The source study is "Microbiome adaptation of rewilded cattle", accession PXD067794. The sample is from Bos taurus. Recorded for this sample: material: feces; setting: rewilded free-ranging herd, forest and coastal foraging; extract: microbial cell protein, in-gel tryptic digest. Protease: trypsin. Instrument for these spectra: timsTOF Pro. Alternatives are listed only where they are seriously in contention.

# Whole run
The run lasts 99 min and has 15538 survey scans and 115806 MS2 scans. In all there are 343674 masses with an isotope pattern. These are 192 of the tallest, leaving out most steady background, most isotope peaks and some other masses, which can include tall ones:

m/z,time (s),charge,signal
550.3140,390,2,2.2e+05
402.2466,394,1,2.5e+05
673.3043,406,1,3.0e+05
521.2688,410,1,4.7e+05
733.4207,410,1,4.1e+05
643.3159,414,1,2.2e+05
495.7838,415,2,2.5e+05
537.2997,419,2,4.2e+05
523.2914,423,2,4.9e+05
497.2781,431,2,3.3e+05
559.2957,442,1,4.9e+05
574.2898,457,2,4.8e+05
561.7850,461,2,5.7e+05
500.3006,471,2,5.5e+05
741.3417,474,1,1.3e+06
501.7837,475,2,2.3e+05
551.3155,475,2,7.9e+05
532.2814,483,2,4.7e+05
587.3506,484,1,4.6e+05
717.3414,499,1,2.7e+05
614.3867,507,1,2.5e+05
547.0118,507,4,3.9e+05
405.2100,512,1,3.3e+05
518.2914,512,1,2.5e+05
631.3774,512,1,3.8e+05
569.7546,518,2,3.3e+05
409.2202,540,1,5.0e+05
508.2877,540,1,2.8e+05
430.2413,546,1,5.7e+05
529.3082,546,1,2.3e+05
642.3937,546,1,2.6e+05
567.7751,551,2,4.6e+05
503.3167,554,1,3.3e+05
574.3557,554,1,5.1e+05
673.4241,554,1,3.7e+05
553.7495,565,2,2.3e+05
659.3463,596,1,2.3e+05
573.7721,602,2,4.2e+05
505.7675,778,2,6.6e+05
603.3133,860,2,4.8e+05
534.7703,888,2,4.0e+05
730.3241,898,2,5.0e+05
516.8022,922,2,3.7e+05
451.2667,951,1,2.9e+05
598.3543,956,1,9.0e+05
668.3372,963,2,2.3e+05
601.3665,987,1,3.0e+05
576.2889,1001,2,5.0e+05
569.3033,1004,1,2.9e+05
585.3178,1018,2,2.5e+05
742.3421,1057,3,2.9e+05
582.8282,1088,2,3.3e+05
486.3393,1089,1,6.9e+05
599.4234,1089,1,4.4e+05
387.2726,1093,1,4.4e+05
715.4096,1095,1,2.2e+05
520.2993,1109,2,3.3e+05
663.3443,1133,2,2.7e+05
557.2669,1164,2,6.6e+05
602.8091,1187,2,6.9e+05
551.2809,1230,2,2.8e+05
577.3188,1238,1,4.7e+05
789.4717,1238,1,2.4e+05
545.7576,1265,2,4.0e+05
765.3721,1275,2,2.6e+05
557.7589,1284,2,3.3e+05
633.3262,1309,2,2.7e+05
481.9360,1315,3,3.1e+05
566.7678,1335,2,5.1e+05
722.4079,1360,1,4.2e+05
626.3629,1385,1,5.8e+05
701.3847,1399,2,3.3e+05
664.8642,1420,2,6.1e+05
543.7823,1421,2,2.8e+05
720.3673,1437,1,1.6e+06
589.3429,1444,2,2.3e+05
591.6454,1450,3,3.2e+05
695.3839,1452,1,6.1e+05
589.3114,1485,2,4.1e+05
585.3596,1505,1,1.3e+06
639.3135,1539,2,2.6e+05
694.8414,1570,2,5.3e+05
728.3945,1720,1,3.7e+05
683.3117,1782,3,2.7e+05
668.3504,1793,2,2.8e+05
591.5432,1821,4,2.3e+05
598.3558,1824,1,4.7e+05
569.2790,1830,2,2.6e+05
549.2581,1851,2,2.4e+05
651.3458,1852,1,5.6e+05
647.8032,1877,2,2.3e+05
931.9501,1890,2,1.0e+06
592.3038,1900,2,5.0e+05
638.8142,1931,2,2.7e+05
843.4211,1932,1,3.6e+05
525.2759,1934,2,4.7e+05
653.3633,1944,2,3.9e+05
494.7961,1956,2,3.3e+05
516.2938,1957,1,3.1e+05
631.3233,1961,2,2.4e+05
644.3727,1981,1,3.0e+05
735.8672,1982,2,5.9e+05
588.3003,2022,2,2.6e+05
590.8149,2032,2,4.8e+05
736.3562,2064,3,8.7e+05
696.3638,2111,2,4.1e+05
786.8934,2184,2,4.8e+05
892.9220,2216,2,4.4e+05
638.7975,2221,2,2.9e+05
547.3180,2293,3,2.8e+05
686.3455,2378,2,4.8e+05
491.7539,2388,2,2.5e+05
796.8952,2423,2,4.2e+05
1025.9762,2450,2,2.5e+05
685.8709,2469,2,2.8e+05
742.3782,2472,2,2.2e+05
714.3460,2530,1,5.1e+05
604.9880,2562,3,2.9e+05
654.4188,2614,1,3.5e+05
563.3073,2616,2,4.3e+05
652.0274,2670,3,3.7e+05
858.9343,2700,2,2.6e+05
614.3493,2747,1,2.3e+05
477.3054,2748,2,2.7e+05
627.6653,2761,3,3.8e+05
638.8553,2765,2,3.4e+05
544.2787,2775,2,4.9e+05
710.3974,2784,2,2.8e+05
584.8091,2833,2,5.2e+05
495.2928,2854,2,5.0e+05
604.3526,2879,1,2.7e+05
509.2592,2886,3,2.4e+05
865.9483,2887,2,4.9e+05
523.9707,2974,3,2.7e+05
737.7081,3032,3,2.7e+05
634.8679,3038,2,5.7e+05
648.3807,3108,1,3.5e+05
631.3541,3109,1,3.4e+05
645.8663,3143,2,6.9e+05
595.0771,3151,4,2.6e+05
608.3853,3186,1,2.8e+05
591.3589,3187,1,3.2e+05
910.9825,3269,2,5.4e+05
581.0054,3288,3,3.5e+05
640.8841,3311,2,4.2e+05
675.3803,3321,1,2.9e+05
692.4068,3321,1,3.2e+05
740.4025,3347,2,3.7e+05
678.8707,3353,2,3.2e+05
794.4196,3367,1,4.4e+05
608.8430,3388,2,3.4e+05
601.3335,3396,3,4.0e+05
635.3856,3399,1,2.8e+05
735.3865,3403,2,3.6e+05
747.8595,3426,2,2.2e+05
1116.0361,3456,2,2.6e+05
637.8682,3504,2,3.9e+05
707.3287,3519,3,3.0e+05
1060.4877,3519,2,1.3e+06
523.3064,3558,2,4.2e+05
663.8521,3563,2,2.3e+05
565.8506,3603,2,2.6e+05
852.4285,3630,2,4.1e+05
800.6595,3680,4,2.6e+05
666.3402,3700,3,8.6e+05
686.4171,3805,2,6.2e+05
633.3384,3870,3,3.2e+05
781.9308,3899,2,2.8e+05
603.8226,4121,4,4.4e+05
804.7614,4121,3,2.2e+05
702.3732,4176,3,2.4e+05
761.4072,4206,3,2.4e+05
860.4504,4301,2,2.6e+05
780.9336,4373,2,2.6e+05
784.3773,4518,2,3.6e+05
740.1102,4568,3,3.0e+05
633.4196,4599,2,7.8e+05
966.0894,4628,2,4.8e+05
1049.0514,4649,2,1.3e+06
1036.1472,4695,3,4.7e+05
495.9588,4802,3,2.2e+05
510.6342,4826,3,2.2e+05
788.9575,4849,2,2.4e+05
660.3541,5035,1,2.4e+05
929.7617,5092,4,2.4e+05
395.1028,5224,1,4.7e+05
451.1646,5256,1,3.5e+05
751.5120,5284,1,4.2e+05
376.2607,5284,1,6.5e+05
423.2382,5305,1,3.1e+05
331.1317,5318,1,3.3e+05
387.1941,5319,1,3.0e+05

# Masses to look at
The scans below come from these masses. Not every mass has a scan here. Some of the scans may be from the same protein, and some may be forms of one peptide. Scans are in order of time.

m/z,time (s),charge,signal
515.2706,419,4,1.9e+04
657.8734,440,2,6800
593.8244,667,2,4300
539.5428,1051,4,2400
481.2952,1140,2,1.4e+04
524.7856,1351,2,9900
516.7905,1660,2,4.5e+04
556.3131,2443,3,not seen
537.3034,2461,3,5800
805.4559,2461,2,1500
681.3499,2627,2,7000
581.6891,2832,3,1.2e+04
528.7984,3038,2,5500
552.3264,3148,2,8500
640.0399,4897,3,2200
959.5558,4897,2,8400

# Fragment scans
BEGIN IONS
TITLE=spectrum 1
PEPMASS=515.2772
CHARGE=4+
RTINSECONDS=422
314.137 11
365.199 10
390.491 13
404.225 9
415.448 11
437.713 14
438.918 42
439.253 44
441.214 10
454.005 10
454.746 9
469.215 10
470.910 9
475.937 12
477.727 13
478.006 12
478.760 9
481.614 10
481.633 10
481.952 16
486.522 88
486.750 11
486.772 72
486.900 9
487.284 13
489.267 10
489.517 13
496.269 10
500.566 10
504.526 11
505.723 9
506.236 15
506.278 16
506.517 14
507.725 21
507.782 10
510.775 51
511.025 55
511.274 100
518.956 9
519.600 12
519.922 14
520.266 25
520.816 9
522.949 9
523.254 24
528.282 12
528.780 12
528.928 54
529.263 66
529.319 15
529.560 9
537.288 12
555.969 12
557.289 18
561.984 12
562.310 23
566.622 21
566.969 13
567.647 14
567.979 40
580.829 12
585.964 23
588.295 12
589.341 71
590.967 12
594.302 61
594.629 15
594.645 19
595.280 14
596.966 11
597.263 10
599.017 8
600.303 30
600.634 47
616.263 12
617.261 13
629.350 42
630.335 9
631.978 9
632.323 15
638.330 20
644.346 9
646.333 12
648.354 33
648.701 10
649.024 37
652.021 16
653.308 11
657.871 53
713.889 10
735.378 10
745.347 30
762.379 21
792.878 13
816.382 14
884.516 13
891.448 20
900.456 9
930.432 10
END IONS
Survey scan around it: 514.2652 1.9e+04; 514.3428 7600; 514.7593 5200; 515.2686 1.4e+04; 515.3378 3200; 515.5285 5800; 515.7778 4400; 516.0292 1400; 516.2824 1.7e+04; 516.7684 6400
Peptide: N(+0.98)GGKEEKHHRPGQQITLK (prob. 0.85)
From: Complement C3 (C3, Q2UVX4)
Peak annotations: 511.274: parent-NH3++++ isotope, 486.522: y17++++, 486.772: y17++++ isotope, 589.341: y10++, 529.263: b14+++ isotope, 511.025: parent-NH3++++, 528.928: b14+++, 657.871: y11++, 510.775: parent-H2O++++, 600.634: b16+++ isotope, 439.253: y11+++ isotope, 629.350: y16+++, 438.918: y11+++, 648.354: y17+++, 600.303: b16+++, 566.622: b15+++, 891.448: b16-NH3++, 481.952: y12+++ isotope, 567.647: y14+++, 792.878: b14++, 884.516: y8, 580.829: y10-NH3++, 528.282: internal-HHRP, 616.263: b6, 481.614: y12+++, 441.214: b8++, 520.816: y9++

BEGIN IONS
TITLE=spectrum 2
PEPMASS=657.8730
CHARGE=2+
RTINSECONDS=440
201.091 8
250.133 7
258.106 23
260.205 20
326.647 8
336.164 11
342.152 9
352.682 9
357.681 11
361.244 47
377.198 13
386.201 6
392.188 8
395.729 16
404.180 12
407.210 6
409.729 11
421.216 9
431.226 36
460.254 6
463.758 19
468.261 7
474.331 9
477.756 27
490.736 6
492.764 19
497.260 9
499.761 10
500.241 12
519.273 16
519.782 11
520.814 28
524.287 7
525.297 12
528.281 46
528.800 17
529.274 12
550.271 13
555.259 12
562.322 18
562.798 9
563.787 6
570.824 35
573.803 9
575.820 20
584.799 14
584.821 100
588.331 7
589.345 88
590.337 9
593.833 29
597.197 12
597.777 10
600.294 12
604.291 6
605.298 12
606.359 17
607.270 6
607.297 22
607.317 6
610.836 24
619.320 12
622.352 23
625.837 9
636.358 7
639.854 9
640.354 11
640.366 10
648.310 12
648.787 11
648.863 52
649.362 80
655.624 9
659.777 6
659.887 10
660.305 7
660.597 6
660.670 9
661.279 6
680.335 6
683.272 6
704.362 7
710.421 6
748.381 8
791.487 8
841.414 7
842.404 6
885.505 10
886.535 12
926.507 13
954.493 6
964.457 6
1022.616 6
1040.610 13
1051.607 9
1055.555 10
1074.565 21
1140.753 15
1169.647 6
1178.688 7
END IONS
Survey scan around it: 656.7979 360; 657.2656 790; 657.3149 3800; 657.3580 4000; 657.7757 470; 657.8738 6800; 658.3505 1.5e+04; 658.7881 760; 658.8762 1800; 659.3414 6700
Peptide: HHRPGQQITLK (prob. 0.99)
From: Complement C3 (C3, Q2UVX4)
Peak annotations: 584.821: b10++, 589.345: y10++, 649.362: parent-NH3++, 648.863: parent-H2O++, 361.244: y3, 528.281: b4, 431.226: b3, 520.814: y9++, 477.756: b8++, 575.820: b10-H2O++, 519.273: b9-H2O++, 926.507: a8, 1040.610: y9, 1055.555: b9, 474.331: y4, 421.216: b7++, 841.414: b7, 524.287: internal-PGQQI, 954.493: b8, 1022.616: y9-H2O

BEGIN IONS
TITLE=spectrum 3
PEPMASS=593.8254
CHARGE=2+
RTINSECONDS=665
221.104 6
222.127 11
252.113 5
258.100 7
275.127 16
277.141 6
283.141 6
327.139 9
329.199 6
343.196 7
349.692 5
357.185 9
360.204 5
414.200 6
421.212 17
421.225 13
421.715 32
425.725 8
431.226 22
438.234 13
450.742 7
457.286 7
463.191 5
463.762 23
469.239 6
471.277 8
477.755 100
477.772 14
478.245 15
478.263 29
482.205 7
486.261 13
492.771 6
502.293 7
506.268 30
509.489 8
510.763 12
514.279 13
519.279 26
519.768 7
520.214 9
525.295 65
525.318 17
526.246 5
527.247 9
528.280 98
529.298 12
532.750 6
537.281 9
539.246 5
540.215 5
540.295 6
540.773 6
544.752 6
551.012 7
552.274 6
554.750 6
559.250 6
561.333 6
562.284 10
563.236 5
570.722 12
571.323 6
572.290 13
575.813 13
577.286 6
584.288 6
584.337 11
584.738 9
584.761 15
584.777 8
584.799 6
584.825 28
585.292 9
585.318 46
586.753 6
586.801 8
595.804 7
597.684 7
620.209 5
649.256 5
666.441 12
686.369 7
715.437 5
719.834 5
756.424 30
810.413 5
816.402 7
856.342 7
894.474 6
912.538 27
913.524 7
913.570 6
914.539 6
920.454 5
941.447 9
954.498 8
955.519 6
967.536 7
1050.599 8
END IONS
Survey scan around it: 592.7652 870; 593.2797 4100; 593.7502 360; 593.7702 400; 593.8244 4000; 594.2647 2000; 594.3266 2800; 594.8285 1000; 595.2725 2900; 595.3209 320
Compared with scan 2, this peptide measures about 128.10 Da lighter. The peaks in common include that scan's b3, b4, b7++, b8 and b8++. Moved by the same mass, divided by the ion's charge: that scan's y10++ to 525.295 (y9++ here).
Peptide: HHRPGQQITL (prob. 0.99)
From: Complement C3 (C3, Q2UVX4)
Peak annotations: 477.755: b8++, 528.280: b4, 525.295: y9++, 585.318: parent-NH3++, 756.424: y7, 584.825: parent-H2O++, 519.279: b9-H2O++, 431.226: b3, 421.212: b7++, 275.127: b2, 584.337: y5-H2O, 357.185: b6++, 954.498: b8, 519.768: b9-NH3++, 343.196: internal-QIT, 283.141: internal-PGQ, 414.200: b3-NH3, 469.239: b8-NH3++

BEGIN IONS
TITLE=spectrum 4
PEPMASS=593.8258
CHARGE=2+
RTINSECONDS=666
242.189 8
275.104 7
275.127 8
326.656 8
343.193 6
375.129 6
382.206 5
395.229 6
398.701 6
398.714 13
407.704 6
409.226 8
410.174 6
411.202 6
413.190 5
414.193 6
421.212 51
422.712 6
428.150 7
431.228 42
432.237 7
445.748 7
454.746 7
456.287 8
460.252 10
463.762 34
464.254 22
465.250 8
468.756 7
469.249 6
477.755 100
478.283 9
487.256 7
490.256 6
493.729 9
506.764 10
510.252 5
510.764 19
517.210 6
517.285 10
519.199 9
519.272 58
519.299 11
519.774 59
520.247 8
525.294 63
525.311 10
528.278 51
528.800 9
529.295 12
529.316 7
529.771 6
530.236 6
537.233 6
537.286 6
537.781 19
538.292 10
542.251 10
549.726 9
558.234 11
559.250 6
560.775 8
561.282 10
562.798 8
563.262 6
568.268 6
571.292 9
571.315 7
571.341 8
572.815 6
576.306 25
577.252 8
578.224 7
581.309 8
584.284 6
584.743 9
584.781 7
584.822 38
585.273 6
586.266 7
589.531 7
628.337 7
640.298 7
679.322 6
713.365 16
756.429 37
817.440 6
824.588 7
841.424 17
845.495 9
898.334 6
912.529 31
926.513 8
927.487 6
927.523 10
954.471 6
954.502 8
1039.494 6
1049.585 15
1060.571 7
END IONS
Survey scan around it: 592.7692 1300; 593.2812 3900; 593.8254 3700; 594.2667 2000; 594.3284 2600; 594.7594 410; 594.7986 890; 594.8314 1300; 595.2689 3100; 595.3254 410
Same precursor as scan 3 and at about the same time. Shared peaks include that scan's b2, b3, b4, b7++, b8, b8++, y7 and y9++.
Peptide: HHRPGQQITL (prob. 0.99)
From: Complement C3 (C3, Q2UVX4)
Peak annotations: 477.755: b8++, 525.294: y9++, 519.774: b9-NH3++, 519.272: b9-H2O++, 528.278: b4, 421.212: b7++, 431.228: b3, 584.822: parent-H2O++, 756.429: y7, 912.529: y8, 841.424: b7, 713.365: b6, 1049.585: y9, 275.127: b2, 954.502: b8, 926.513: a8, 456.287: y4-H2O, 468.756: b8-H2O++, 414.193: b3-NH3, 411.202: internal-PGQQ, 469.249: b8-NH3++, 568.268: b5-NH3

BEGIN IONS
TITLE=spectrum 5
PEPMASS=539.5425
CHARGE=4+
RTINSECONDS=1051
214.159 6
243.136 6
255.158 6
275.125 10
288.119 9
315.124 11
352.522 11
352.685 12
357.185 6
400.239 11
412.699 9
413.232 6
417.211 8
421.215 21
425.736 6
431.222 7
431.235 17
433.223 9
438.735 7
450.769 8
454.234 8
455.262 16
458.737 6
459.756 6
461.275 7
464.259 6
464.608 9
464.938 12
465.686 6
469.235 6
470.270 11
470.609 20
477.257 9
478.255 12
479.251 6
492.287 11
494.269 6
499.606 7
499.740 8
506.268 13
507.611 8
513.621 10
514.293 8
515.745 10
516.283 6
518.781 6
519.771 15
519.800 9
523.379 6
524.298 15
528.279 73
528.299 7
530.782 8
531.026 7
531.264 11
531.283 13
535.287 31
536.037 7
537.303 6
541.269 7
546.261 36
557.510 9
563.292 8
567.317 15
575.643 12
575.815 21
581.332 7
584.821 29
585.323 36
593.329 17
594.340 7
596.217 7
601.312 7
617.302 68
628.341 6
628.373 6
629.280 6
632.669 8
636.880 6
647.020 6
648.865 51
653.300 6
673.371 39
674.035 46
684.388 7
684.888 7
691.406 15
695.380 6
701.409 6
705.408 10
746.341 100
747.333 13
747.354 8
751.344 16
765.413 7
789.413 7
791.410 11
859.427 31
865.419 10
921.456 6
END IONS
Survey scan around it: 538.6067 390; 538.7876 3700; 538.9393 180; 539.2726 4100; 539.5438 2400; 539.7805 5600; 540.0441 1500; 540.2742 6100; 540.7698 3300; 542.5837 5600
Against scan 2, the neutral mass is about 840.41 Da heavier. Recurring here: scan 2's b3, b4, b7++ and b10++.
Peptide: HHRPGQQITLKIEADQGAR (prob. 0.99)
From: Complement C3 (C3, Q2UVX4)
Peak annotations: 746.341: y7, 528.279: b4, 617.302: y6, 648.865: b11++, 673.371: y18+++, 585.323: b10++ isotope, 546.261: y5, 859.427: y8, 535.287: parent-NH3++++, 584.821: b10++, 421.215: b7++, 575.815: b10-H2O++, 470.609: b12+++, 431.235: y4, 524.298: y14+++, 519.771: b9-NH3++, 575.643: b15+++, 352.522: b9+++, 513.621: b13+++, 705.408: b12++, 275.125: b2, 412.699: b7-NH3++, 431.222: b3, 357.185: b6++, 537.303: b14+++, 469.235: b8-NH3++, 494.269: y9++, 243.136: internal-IE

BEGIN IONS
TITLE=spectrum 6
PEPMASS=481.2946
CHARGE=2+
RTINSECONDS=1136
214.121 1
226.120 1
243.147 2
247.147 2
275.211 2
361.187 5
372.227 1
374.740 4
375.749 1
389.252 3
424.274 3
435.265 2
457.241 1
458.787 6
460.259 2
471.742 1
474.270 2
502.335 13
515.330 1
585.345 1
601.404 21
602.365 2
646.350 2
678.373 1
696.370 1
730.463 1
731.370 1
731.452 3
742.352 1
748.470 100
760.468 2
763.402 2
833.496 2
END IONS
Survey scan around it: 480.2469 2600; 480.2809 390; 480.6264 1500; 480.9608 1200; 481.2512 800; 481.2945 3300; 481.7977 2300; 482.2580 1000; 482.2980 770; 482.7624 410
Peptide: (+57.02)-GVFVLNKK (prob. 0.85)
From: Complement C3 (C3, Q2UVX4)
Peak annotations: 748.470: y6, 601.404: y5, 502.335: y4, 361.187: b3, 374.740: y6++, 424.274: y7++, 731.452: y6-NH3, 389.252: y3, 243.147: internal-NK, 275.211: y2, 460.259: b4, 474.270: internal-FVLN, 214.121: b2, 372.227: y3-NH3

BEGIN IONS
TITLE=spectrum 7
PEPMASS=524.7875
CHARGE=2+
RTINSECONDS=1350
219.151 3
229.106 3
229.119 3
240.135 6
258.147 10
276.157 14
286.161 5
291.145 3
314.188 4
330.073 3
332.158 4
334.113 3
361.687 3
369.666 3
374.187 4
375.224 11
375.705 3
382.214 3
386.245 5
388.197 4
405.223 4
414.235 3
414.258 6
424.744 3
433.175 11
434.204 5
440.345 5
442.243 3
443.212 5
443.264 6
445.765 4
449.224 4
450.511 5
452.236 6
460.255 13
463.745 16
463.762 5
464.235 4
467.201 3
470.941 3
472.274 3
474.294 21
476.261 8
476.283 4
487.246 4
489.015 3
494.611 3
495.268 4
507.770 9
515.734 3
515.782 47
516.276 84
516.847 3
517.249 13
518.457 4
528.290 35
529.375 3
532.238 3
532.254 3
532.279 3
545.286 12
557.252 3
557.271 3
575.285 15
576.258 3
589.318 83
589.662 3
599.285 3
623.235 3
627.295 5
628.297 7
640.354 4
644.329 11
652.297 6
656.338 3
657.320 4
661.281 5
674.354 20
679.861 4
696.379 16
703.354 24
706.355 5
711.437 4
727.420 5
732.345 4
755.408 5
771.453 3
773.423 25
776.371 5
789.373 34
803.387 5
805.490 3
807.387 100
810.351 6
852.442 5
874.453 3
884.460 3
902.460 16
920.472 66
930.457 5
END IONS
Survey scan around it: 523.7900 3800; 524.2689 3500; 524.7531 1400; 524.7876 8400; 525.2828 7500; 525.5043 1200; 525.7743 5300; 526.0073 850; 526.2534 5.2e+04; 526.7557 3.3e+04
Peptide: KIW(+31.99)DVVEK (prob. 0.90)
From: Complement C3 (C3, Q2UVX4)
Peak annotations: 807.387: y6, 516.276: parent-NH3++, 589.318: y5, 920.472: y7, 515.782: parent-H2O++, 789.373: y6-H2O, 773.423: b6, 474.294: y4, 674.354: b5, 902.460: b7, 575.285: b4, 276.157: y2, 460.255: b3, 375.224: y3, 433.175: internal-W(+31.99)DV, 258.147: y2-H2O, 755.408: b6-H2O, 286.161: y5-H2O++, 443.212: internal-DVVE, 657.320: b5-NH3, 332.158: internal-IW(+31.99), 442.243: b3-H2O, 557.271: b4-H2O, 884.460: b7-H2O, 656.338: b5-H2O, 532.238: internal-W(+31.99)DVV, 229.119: internal-VE

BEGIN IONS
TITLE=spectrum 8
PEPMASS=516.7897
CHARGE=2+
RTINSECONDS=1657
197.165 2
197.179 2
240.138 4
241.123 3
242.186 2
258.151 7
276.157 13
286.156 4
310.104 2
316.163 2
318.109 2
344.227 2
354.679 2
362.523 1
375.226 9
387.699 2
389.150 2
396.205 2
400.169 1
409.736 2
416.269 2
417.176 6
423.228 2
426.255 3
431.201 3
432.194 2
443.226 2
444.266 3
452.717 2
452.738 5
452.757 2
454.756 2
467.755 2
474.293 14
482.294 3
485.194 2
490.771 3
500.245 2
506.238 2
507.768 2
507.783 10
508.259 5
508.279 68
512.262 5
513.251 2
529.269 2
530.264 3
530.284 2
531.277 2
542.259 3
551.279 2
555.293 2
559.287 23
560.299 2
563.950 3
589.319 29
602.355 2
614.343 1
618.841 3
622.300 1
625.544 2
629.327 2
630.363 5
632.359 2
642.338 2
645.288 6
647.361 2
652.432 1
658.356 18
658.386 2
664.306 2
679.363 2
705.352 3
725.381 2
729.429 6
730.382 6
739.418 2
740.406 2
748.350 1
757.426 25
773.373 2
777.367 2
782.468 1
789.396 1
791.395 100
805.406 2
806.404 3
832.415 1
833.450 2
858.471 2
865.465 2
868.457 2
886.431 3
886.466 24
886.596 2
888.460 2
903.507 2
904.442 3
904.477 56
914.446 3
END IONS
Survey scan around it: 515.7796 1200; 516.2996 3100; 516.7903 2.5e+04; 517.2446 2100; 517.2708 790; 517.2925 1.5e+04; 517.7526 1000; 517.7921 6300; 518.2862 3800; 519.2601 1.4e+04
Against scan 7, this peptide measures about 16.00 Da lighter. Recurring here: scan 7's y2, y3, y4 and y5. Shifted by that mass: scan 7's b3 to 444.266, b4 to 559.287, b5 to 658.356, b6 to 757.426, b7 to 886.466.
Peptide: KIW(+15.99)DVVEK (prob. 0.90)
From: Complement C3 (C3, Q2UVX4)
Peak annotations: 791.395: y6, 508.279: parent-NH3++, 904.477: y7, 589.319: y5, 757.426: b6, 886.466: b7, 559.287: b4, 658.356: b5, 474.293: y4, 276.157: y2, 507.783: parent-H2O++, 375.226: y3, 729.429: a6, 417.176: internal-W(+15.99)DV, 452.738: y7++, 630.363: a5, 286.156: y5-H2O++, 542.259: b4-NH3, 444.266: b3, 530.264: internal-IW(+15.99)DV, 426.255: b3-H2O, 396.205: y6++, 739.418: b6-H2O, 242.186: b2, 868.457: b7-H2O, 416.269: a3, 318.109: internal-W(+15.99)D, 740.406: b6-NH3, 316.163: internal-IW(+15.99), 858.471: a7

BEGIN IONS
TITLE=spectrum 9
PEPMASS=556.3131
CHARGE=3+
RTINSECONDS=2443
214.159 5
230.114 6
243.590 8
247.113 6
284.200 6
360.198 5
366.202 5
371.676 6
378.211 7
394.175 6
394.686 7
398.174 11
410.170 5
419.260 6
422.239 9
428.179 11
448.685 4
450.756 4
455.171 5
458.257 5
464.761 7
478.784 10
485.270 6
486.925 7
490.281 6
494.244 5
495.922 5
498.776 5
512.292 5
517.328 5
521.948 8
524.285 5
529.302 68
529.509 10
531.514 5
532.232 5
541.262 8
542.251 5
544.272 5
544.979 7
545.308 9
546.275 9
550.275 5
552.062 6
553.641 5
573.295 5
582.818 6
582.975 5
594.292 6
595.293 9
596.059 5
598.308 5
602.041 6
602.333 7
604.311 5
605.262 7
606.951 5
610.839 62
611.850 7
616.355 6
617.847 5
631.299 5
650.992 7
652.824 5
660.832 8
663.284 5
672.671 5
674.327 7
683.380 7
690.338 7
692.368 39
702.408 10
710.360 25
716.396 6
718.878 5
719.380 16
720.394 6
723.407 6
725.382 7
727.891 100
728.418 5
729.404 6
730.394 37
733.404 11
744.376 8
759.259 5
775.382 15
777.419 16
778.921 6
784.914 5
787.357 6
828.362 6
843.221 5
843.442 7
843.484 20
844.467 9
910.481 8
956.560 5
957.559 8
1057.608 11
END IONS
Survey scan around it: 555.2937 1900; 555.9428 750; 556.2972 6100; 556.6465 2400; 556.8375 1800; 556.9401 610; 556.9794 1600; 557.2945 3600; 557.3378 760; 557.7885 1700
Peptide: LVAYYTLINAK(+57.02)GQR (prob. 0.75)
From: Complement C3 (C3, Q2UVX4), if the peptide is right
Peak annotations: 727.891: y12++, 529.302: y9++, 610.839: y10++, 692.368: y11++, 730.394: y6, 843.484: y7, 777.419: y13++, 719.380: y12-NH3++, 428.179: internal-YYT, 1057.608: y9, 478.784: y8++, 422.239: y7++, 545.308: y4, 541.262: internal-YYTL, 602.333: y10-NH3++, 683.380: y11-H2O++, 284.200: b3, 616.355: y5, 360.198: y3, 956.560: y8, 718.878: y12-H2O++, 410.170: internal-YYT-H2O

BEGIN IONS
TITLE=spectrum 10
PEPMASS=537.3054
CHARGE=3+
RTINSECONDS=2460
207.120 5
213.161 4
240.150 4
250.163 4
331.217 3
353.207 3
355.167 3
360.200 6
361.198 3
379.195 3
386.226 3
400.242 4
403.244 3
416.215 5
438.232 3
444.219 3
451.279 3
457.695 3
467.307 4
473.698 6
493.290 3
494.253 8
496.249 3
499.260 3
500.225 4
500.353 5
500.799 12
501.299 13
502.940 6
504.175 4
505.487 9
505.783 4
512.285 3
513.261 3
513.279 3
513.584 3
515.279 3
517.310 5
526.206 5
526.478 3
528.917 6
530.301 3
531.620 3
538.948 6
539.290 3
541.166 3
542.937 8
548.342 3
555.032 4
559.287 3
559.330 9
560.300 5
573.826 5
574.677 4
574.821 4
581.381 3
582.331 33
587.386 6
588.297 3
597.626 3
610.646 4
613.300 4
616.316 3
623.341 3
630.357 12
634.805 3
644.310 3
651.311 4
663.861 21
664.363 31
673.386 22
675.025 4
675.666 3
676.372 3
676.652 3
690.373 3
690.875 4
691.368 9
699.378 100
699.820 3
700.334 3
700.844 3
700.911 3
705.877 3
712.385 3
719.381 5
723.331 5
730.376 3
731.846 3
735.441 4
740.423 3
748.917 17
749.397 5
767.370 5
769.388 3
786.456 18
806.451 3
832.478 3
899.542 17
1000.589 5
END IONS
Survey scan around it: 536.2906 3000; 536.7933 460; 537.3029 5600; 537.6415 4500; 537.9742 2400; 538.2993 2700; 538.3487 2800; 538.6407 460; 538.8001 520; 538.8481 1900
Peptide: LVAYYTLINAKGQR (prob. 0.99)
From: Complement C3 (C3, Q2UVX4)
Peak annotations: 699.378: y12++, 582.331: y10++, 664.363: y11++ isotope, 663.861: y11++, 786.456: y7, 899.542: y8, 748.917: y13++, 501.299: y9++ isotope, 500.799: y9++, 559.330: y5, 360.200: y3, 573.826: y10-NH3++, 1000.589: y9, 690.875: y12-NH3++, 213.161: b2, 690.373: y12-H2O++, 806.451: b7-H2O

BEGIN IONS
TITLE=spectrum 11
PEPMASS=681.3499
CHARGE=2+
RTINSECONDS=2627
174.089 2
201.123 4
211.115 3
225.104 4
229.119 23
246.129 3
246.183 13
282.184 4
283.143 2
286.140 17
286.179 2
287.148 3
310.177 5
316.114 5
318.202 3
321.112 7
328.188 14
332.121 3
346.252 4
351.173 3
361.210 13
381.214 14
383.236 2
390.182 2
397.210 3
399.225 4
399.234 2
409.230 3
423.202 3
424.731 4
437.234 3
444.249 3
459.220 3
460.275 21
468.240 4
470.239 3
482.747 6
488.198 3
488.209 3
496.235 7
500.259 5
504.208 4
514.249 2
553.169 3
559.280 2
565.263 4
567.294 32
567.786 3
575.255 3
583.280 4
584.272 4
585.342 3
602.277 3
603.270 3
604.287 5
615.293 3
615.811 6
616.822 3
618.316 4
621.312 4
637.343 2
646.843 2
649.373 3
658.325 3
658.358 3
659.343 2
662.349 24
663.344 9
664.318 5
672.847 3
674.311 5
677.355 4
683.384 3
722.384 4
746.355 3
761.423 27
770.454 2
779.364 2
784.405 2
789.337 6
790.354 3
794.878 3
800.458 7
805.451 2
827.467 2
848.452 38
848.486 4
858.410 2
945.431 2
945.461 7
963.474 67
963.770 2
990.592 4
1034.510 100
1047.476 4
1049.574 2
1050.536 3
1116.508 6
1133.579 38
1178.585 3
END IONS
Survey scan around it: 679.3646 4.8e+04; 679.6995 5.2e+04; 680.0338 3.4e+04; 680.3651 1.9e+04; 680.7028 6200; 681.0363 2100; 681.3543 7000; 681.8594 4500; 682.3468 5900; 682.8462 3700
Peptide: EVVADSVW(+15.99)VDVK (prob. 0.90)
From: Complement C3 (C3, Q2UVX4)
Peak annotations: 1034.510: y9, 963.474: y8, 1133.579: y10, 848.452: y7, 567.294: y10++, 761.423: y6, 662.349: y5, 229.119: b2, 460.275: y4, 286.140: internal-VAD, 381.214: y6++, 328.188: b3, 246.183: y2, 361.210: y3, 496.235: b5-H2O, 945.461: y8-H2O, 1116.508: b10, 310.177: b3-H2O, 583.280: b6-H2O, 504.208: internal-DSVW(+15.99), 424.731: y7++, 201.123: a2, 399.225: b4, 672.847: parent-NH3++, 616.822: y11++, 514.249: b5

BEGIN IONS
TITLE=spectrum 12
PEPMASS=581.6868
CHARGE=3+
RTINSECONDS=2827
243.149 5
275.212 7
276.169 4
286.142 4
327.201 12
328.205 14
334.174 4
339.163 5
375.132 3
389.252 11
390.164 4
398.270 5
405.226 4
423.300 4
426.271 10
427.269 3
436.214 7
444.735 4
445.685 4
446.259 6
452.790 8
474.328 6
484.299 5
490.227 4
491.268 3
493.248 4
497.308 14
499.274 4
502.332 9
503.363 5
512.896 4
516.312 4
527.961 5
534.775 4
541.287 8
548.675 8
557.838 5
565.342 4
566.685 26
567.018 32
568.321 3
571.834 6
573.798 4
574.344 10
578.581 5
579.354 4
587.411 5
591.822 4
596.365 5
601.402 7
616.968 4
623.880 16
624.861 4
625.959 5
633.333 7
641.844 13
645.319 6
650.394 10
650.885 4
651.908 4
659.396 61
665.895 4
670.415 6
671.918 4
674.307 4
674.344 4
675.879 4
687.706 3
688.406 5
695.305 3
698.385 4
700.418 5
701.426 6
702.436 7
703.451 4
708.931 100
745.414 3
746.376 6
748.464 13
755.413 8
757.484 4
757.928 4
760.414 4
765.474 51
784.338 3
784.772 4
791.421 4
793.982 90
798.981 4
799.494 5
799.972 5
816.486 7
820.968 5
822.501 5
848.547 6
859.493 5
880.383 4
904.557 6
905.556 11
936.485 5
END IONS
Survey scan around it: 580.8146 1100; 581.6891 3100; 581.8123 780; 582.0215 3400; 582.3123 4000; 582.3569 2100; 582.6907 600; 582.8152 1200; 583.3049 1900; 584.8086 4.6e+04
Compared with scan 6, the neutral mass is about 781.46 Da heavier. The peaks in common include that scan's y2, y3, y4, y5 and y6. Moved by the same mass, divided by the ion's charge: scan 6's y6++ to 765.474 (y14++ here).
Peptide: (+57.02)-VGLVAVDKGVFVLNKK (prob. 0.70)
From: Complement C3 (C3, Q2UVX4), if the peptide is right
Peak annotations: 708.931: y13++, 793.982: y15++, 659.396: y12++, 765.474: y14++, 623.880: y11++, 497.308: b5, 748.464: y6, 327.201: b3, 389.252: y3, 650.394: y12-H2O++, 426.271: b4, 574.344: y10++, 502.332: y4, 452.790: y8++, 275.212: y2, 601.402: y5, 904.557: y8, 571.834: b11++, 700.418: y13-NH3++, 565.342: y10-H2O++, 798.981: b15++, 286.142: internal-AVD, 650.885: y12-NH3++

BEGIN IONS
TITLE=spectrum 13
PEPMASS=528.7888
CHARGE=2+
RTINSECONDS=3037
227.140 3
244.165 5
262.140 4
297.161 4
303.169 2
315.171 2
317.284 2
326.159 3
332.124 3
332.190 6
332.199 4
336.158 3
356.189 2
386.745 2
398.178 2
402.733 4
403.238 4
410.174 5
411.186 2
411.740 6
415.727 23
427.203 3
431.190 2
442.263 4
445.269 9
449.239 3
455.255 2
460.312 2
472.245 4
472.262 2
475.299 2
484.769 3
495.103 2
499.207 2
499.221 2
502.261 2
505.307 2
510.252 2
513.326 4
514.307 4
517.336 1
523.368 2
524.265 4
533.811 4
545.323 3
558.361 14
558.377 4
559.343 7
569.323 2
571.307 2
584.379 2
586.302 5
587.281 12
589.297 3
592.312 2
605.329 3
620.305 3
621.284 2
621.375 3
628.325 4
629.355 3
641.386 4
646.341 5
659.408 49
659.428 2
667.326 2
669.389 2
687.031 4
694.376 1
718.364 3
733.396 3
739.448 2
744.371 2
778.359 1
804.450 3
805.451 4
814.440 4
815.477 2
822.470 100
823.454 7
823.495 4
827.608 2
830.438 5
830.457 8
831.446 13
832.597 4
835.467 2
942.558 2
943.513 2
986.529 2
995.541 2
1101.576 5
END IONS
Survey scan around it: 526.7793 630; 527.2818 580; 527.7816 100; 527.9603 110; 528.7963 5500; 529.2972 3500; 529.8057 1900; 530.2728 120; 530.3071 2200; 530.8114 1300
Peptide: AYYTLINAK (prob. 0.98)
From: Complement C3 (C3, Q2UVX4)
Peak annotations: 822.470: y7, 659.408: y6, 558.361: y5, 445.269: y4, 332.190: y3, 411.740: y7++, 402.733: y7-H2O++, 641.386: y6-H2O, 805.451: y7-NH3, 442.263: internal-TLIN, 804.450: y7-H2O, 315.171: y3-NH3, 398.178: b3, 499.221: b4

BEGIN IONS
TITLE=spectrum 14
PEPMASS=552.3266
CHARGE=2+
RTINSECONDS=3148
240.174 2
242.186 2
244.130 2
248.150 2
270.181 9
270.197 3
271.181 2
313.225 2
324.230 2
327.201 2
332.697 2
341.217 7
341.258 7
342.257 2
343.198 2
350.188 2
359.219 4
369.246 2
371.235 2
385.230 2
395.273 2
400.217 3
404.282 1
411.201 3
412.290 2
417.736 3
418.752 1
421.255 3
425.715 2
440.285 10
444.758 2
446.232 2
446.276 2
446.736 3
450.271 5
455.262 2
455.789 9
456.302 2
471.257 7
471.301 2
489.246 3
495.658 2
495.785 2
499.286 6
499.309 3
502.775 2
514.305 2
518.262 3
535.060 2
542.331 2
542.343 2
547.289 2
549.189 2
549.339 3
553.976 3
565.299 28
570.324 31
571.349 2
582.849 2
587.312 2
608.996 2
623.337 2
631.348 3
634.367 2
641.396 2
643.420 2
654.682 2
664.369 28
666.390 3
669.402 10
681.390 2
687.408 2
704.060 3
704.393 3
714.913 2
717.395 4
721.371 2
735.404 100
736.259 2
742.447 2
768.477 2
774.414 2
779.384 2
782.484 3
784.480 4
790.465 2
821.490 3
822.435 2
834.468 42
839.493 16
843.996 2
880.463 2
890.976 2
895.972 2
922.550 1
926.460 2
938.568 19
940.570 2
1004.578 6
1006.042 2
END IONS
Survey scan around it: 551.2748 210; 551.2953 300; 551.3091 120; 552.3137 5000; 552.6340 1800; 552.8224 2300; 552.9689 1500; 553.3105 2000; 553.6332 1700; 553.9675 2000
Peptide: VGLVAVDKGVF (prob. 0.99)
From: Complement C3 (C3, Q2UVX4)
Peak annotations: 735.404: y7, 834.468: y8, 664.369: y6, 565.299: y5, 938.568: b10, 839.493: b9, 440.285: b5, 270.181: b3, 341.217: internal-GLVA, 1004.578: y10, 450.271: y4, 717.395: y7-H2O, 417.736: y8++, 782.484: b8, 400.217: internal-VDKG, 821.490: b9-H2O, 412.290: a5, 244.130: internal-DK, 369.246: b4, 547.289: y5-H2O, 242.186: a3, 343.198: internal-VDK

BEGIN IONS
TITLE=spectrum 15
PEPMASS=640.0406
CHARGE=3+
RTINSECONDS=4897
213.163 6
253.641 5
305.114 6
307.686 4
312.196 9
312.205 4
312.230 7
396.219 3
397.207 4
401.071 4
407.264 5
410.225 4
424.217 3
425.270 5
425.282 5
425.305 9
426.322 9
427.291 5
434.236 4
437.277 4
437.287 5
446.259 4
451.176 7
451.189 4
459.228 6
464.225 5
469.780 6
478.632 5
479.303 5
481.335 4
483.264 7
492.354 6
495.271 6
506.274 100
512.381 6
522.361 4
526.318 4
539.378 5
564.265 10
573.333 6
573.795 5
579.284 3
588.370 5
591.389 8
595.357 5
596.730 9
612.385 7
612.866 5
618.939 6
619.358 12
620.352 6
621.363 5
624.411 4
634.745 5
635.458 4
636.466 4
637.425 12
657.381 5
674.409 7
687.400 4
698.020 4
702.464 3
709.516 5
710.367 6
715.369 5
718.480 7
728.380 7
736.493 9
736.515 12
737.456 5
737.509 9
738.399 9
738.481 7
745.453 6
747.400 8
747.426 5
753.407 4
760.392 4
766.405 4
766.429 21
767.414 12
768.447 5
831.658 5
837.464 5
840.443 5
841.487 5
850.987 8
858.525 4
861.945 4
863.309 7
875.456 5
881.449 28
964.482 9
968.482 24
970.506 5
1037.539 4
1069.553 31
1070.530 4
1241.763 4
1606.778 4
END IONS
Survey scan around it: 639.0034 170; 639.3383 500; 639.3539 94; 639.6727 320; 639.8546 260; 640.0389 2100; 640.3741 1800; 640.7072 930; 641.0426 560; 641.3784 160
Peptide: LVVLPLTITSDFIPSFR (prob. 0.99)
From: Complement C3 (C3, Q2UVX4)
Peak annotations: 506.274: y4, 881.449: y7, 968.482: y8, 766.429: y6, 619.358: y5, 736.493: b7, 738.399: y13-H2O++, 425.305: b4, 747.400: y13++, 312.230: b3, 718.480: b7-H2O, 213.163: b2, 253.641: y4++, 522.361: b5, 635.458: b6

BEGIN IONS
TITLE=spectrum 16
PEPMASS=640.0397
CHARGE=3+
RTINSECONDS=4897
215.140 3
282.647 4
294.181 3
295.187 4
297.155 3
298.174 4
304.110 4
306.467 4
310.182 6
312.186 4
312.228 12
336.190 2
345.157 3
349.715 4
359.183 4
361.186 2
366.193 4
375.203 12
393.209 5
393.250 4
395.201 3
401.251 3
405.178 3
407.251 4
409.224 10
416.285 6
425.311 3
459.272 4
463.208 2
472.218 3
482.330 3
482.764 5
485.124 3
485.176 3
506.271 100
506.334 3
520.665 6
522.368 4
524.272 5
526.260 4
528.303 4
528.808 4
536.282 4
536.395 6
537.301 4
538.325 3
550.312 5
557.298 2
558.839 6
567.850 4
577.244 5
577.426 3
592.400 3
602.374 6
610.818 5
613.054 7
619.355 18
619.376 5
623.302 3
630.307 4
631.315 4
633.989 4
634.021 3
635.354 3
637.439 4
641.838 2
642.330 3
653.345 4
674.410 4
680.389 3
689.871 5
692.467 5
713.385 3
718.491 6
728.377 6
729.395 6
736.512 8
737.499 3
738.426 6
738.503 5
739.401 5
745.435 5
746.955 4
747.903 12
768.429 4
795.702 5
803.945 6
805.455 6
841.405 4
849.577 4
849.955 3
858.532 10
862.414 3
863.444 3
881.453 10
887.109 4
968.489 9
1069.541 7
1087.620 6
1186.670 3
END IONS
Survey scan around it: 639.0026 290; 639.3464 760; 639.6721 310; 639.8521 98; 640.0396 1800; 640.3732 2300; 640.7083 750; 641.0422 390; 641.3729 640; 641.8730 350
The same precursor as scan 15 and at about the same time. The peaks in common include that scan's b3, b4, b5, y4, y5, y7 and y8.
Peptide: LVVLPLTITSDFIPSFR (prob. 0.99)
From: Complement C3 (C3, Q2UVX4)
Peak annotations: 506.271: y4, 619.355: y5, 375.203: y6-NH3++, 312.228: b3, 881.453: y7, 409.224: y3, 968.489: y8, 1069.541: y9, 803.945: y14++, 718.491: b7-H2O, 310.182: y5++, 689.871: y12-H2O++, 849.577: b8, 298.174: internal-IPS, 522.368: b5, 526.260: y9-H2O++, 863.444: y7-H2O, 425.311: b4, 642.330: y11++

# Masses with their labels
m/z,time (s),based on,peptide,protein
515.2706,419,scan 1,N(+0.98)GGKEEKHHRPGQQITLK,C3
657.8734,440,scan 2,HHRPGQQITLK,C3
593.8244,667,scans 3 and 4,HHRPGQQITL,C3
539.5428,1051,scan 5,HHRPGQQITLKIEADQGAR,C3
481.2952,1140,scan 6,(+57.02)-GVFVLNKK,C3
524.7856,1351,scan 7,KIW(+31.99)DVVEK,C3
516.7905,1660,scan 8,KIW(+15.99)DVVEK,C3
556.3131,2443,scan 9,LVAYYTLINAK(+57.02)GQR (uncertain),"C3, if the peptide is right"
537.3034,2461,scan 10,LVAYYTLINAKGQR,C3
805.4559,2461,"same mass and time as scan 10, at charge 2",LVAYYTLINAKGQR,C3
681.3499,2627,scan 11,EVVADSVW(+15.99)VDVK,C3
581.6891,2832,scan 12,(+57.02)-VGLVAVDKGVFVLNKK (uncertain),"C3, if the peptide is right"
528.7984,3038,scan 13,AYYTLINAK,C3
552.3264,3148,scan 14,VGLVAVDKGVF,C3
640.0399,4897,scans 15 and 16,LVVLPLTITSDFIPSFR,C3
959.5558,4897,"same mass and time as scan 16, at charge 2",LVVLPLTITSDFIPSFR,C3

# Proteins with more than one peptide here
- Scans 1, 2, 3, 4, 5, 6, 7, 8, 10, 11, 13, 14, 15 and 16: 11 peptides of Complement C3 (C3, Q2UVX4). These scans cover residues 512-554, 565-606 and 613-620 of its 1661 residues. Scans 9 and 12 may belong here too.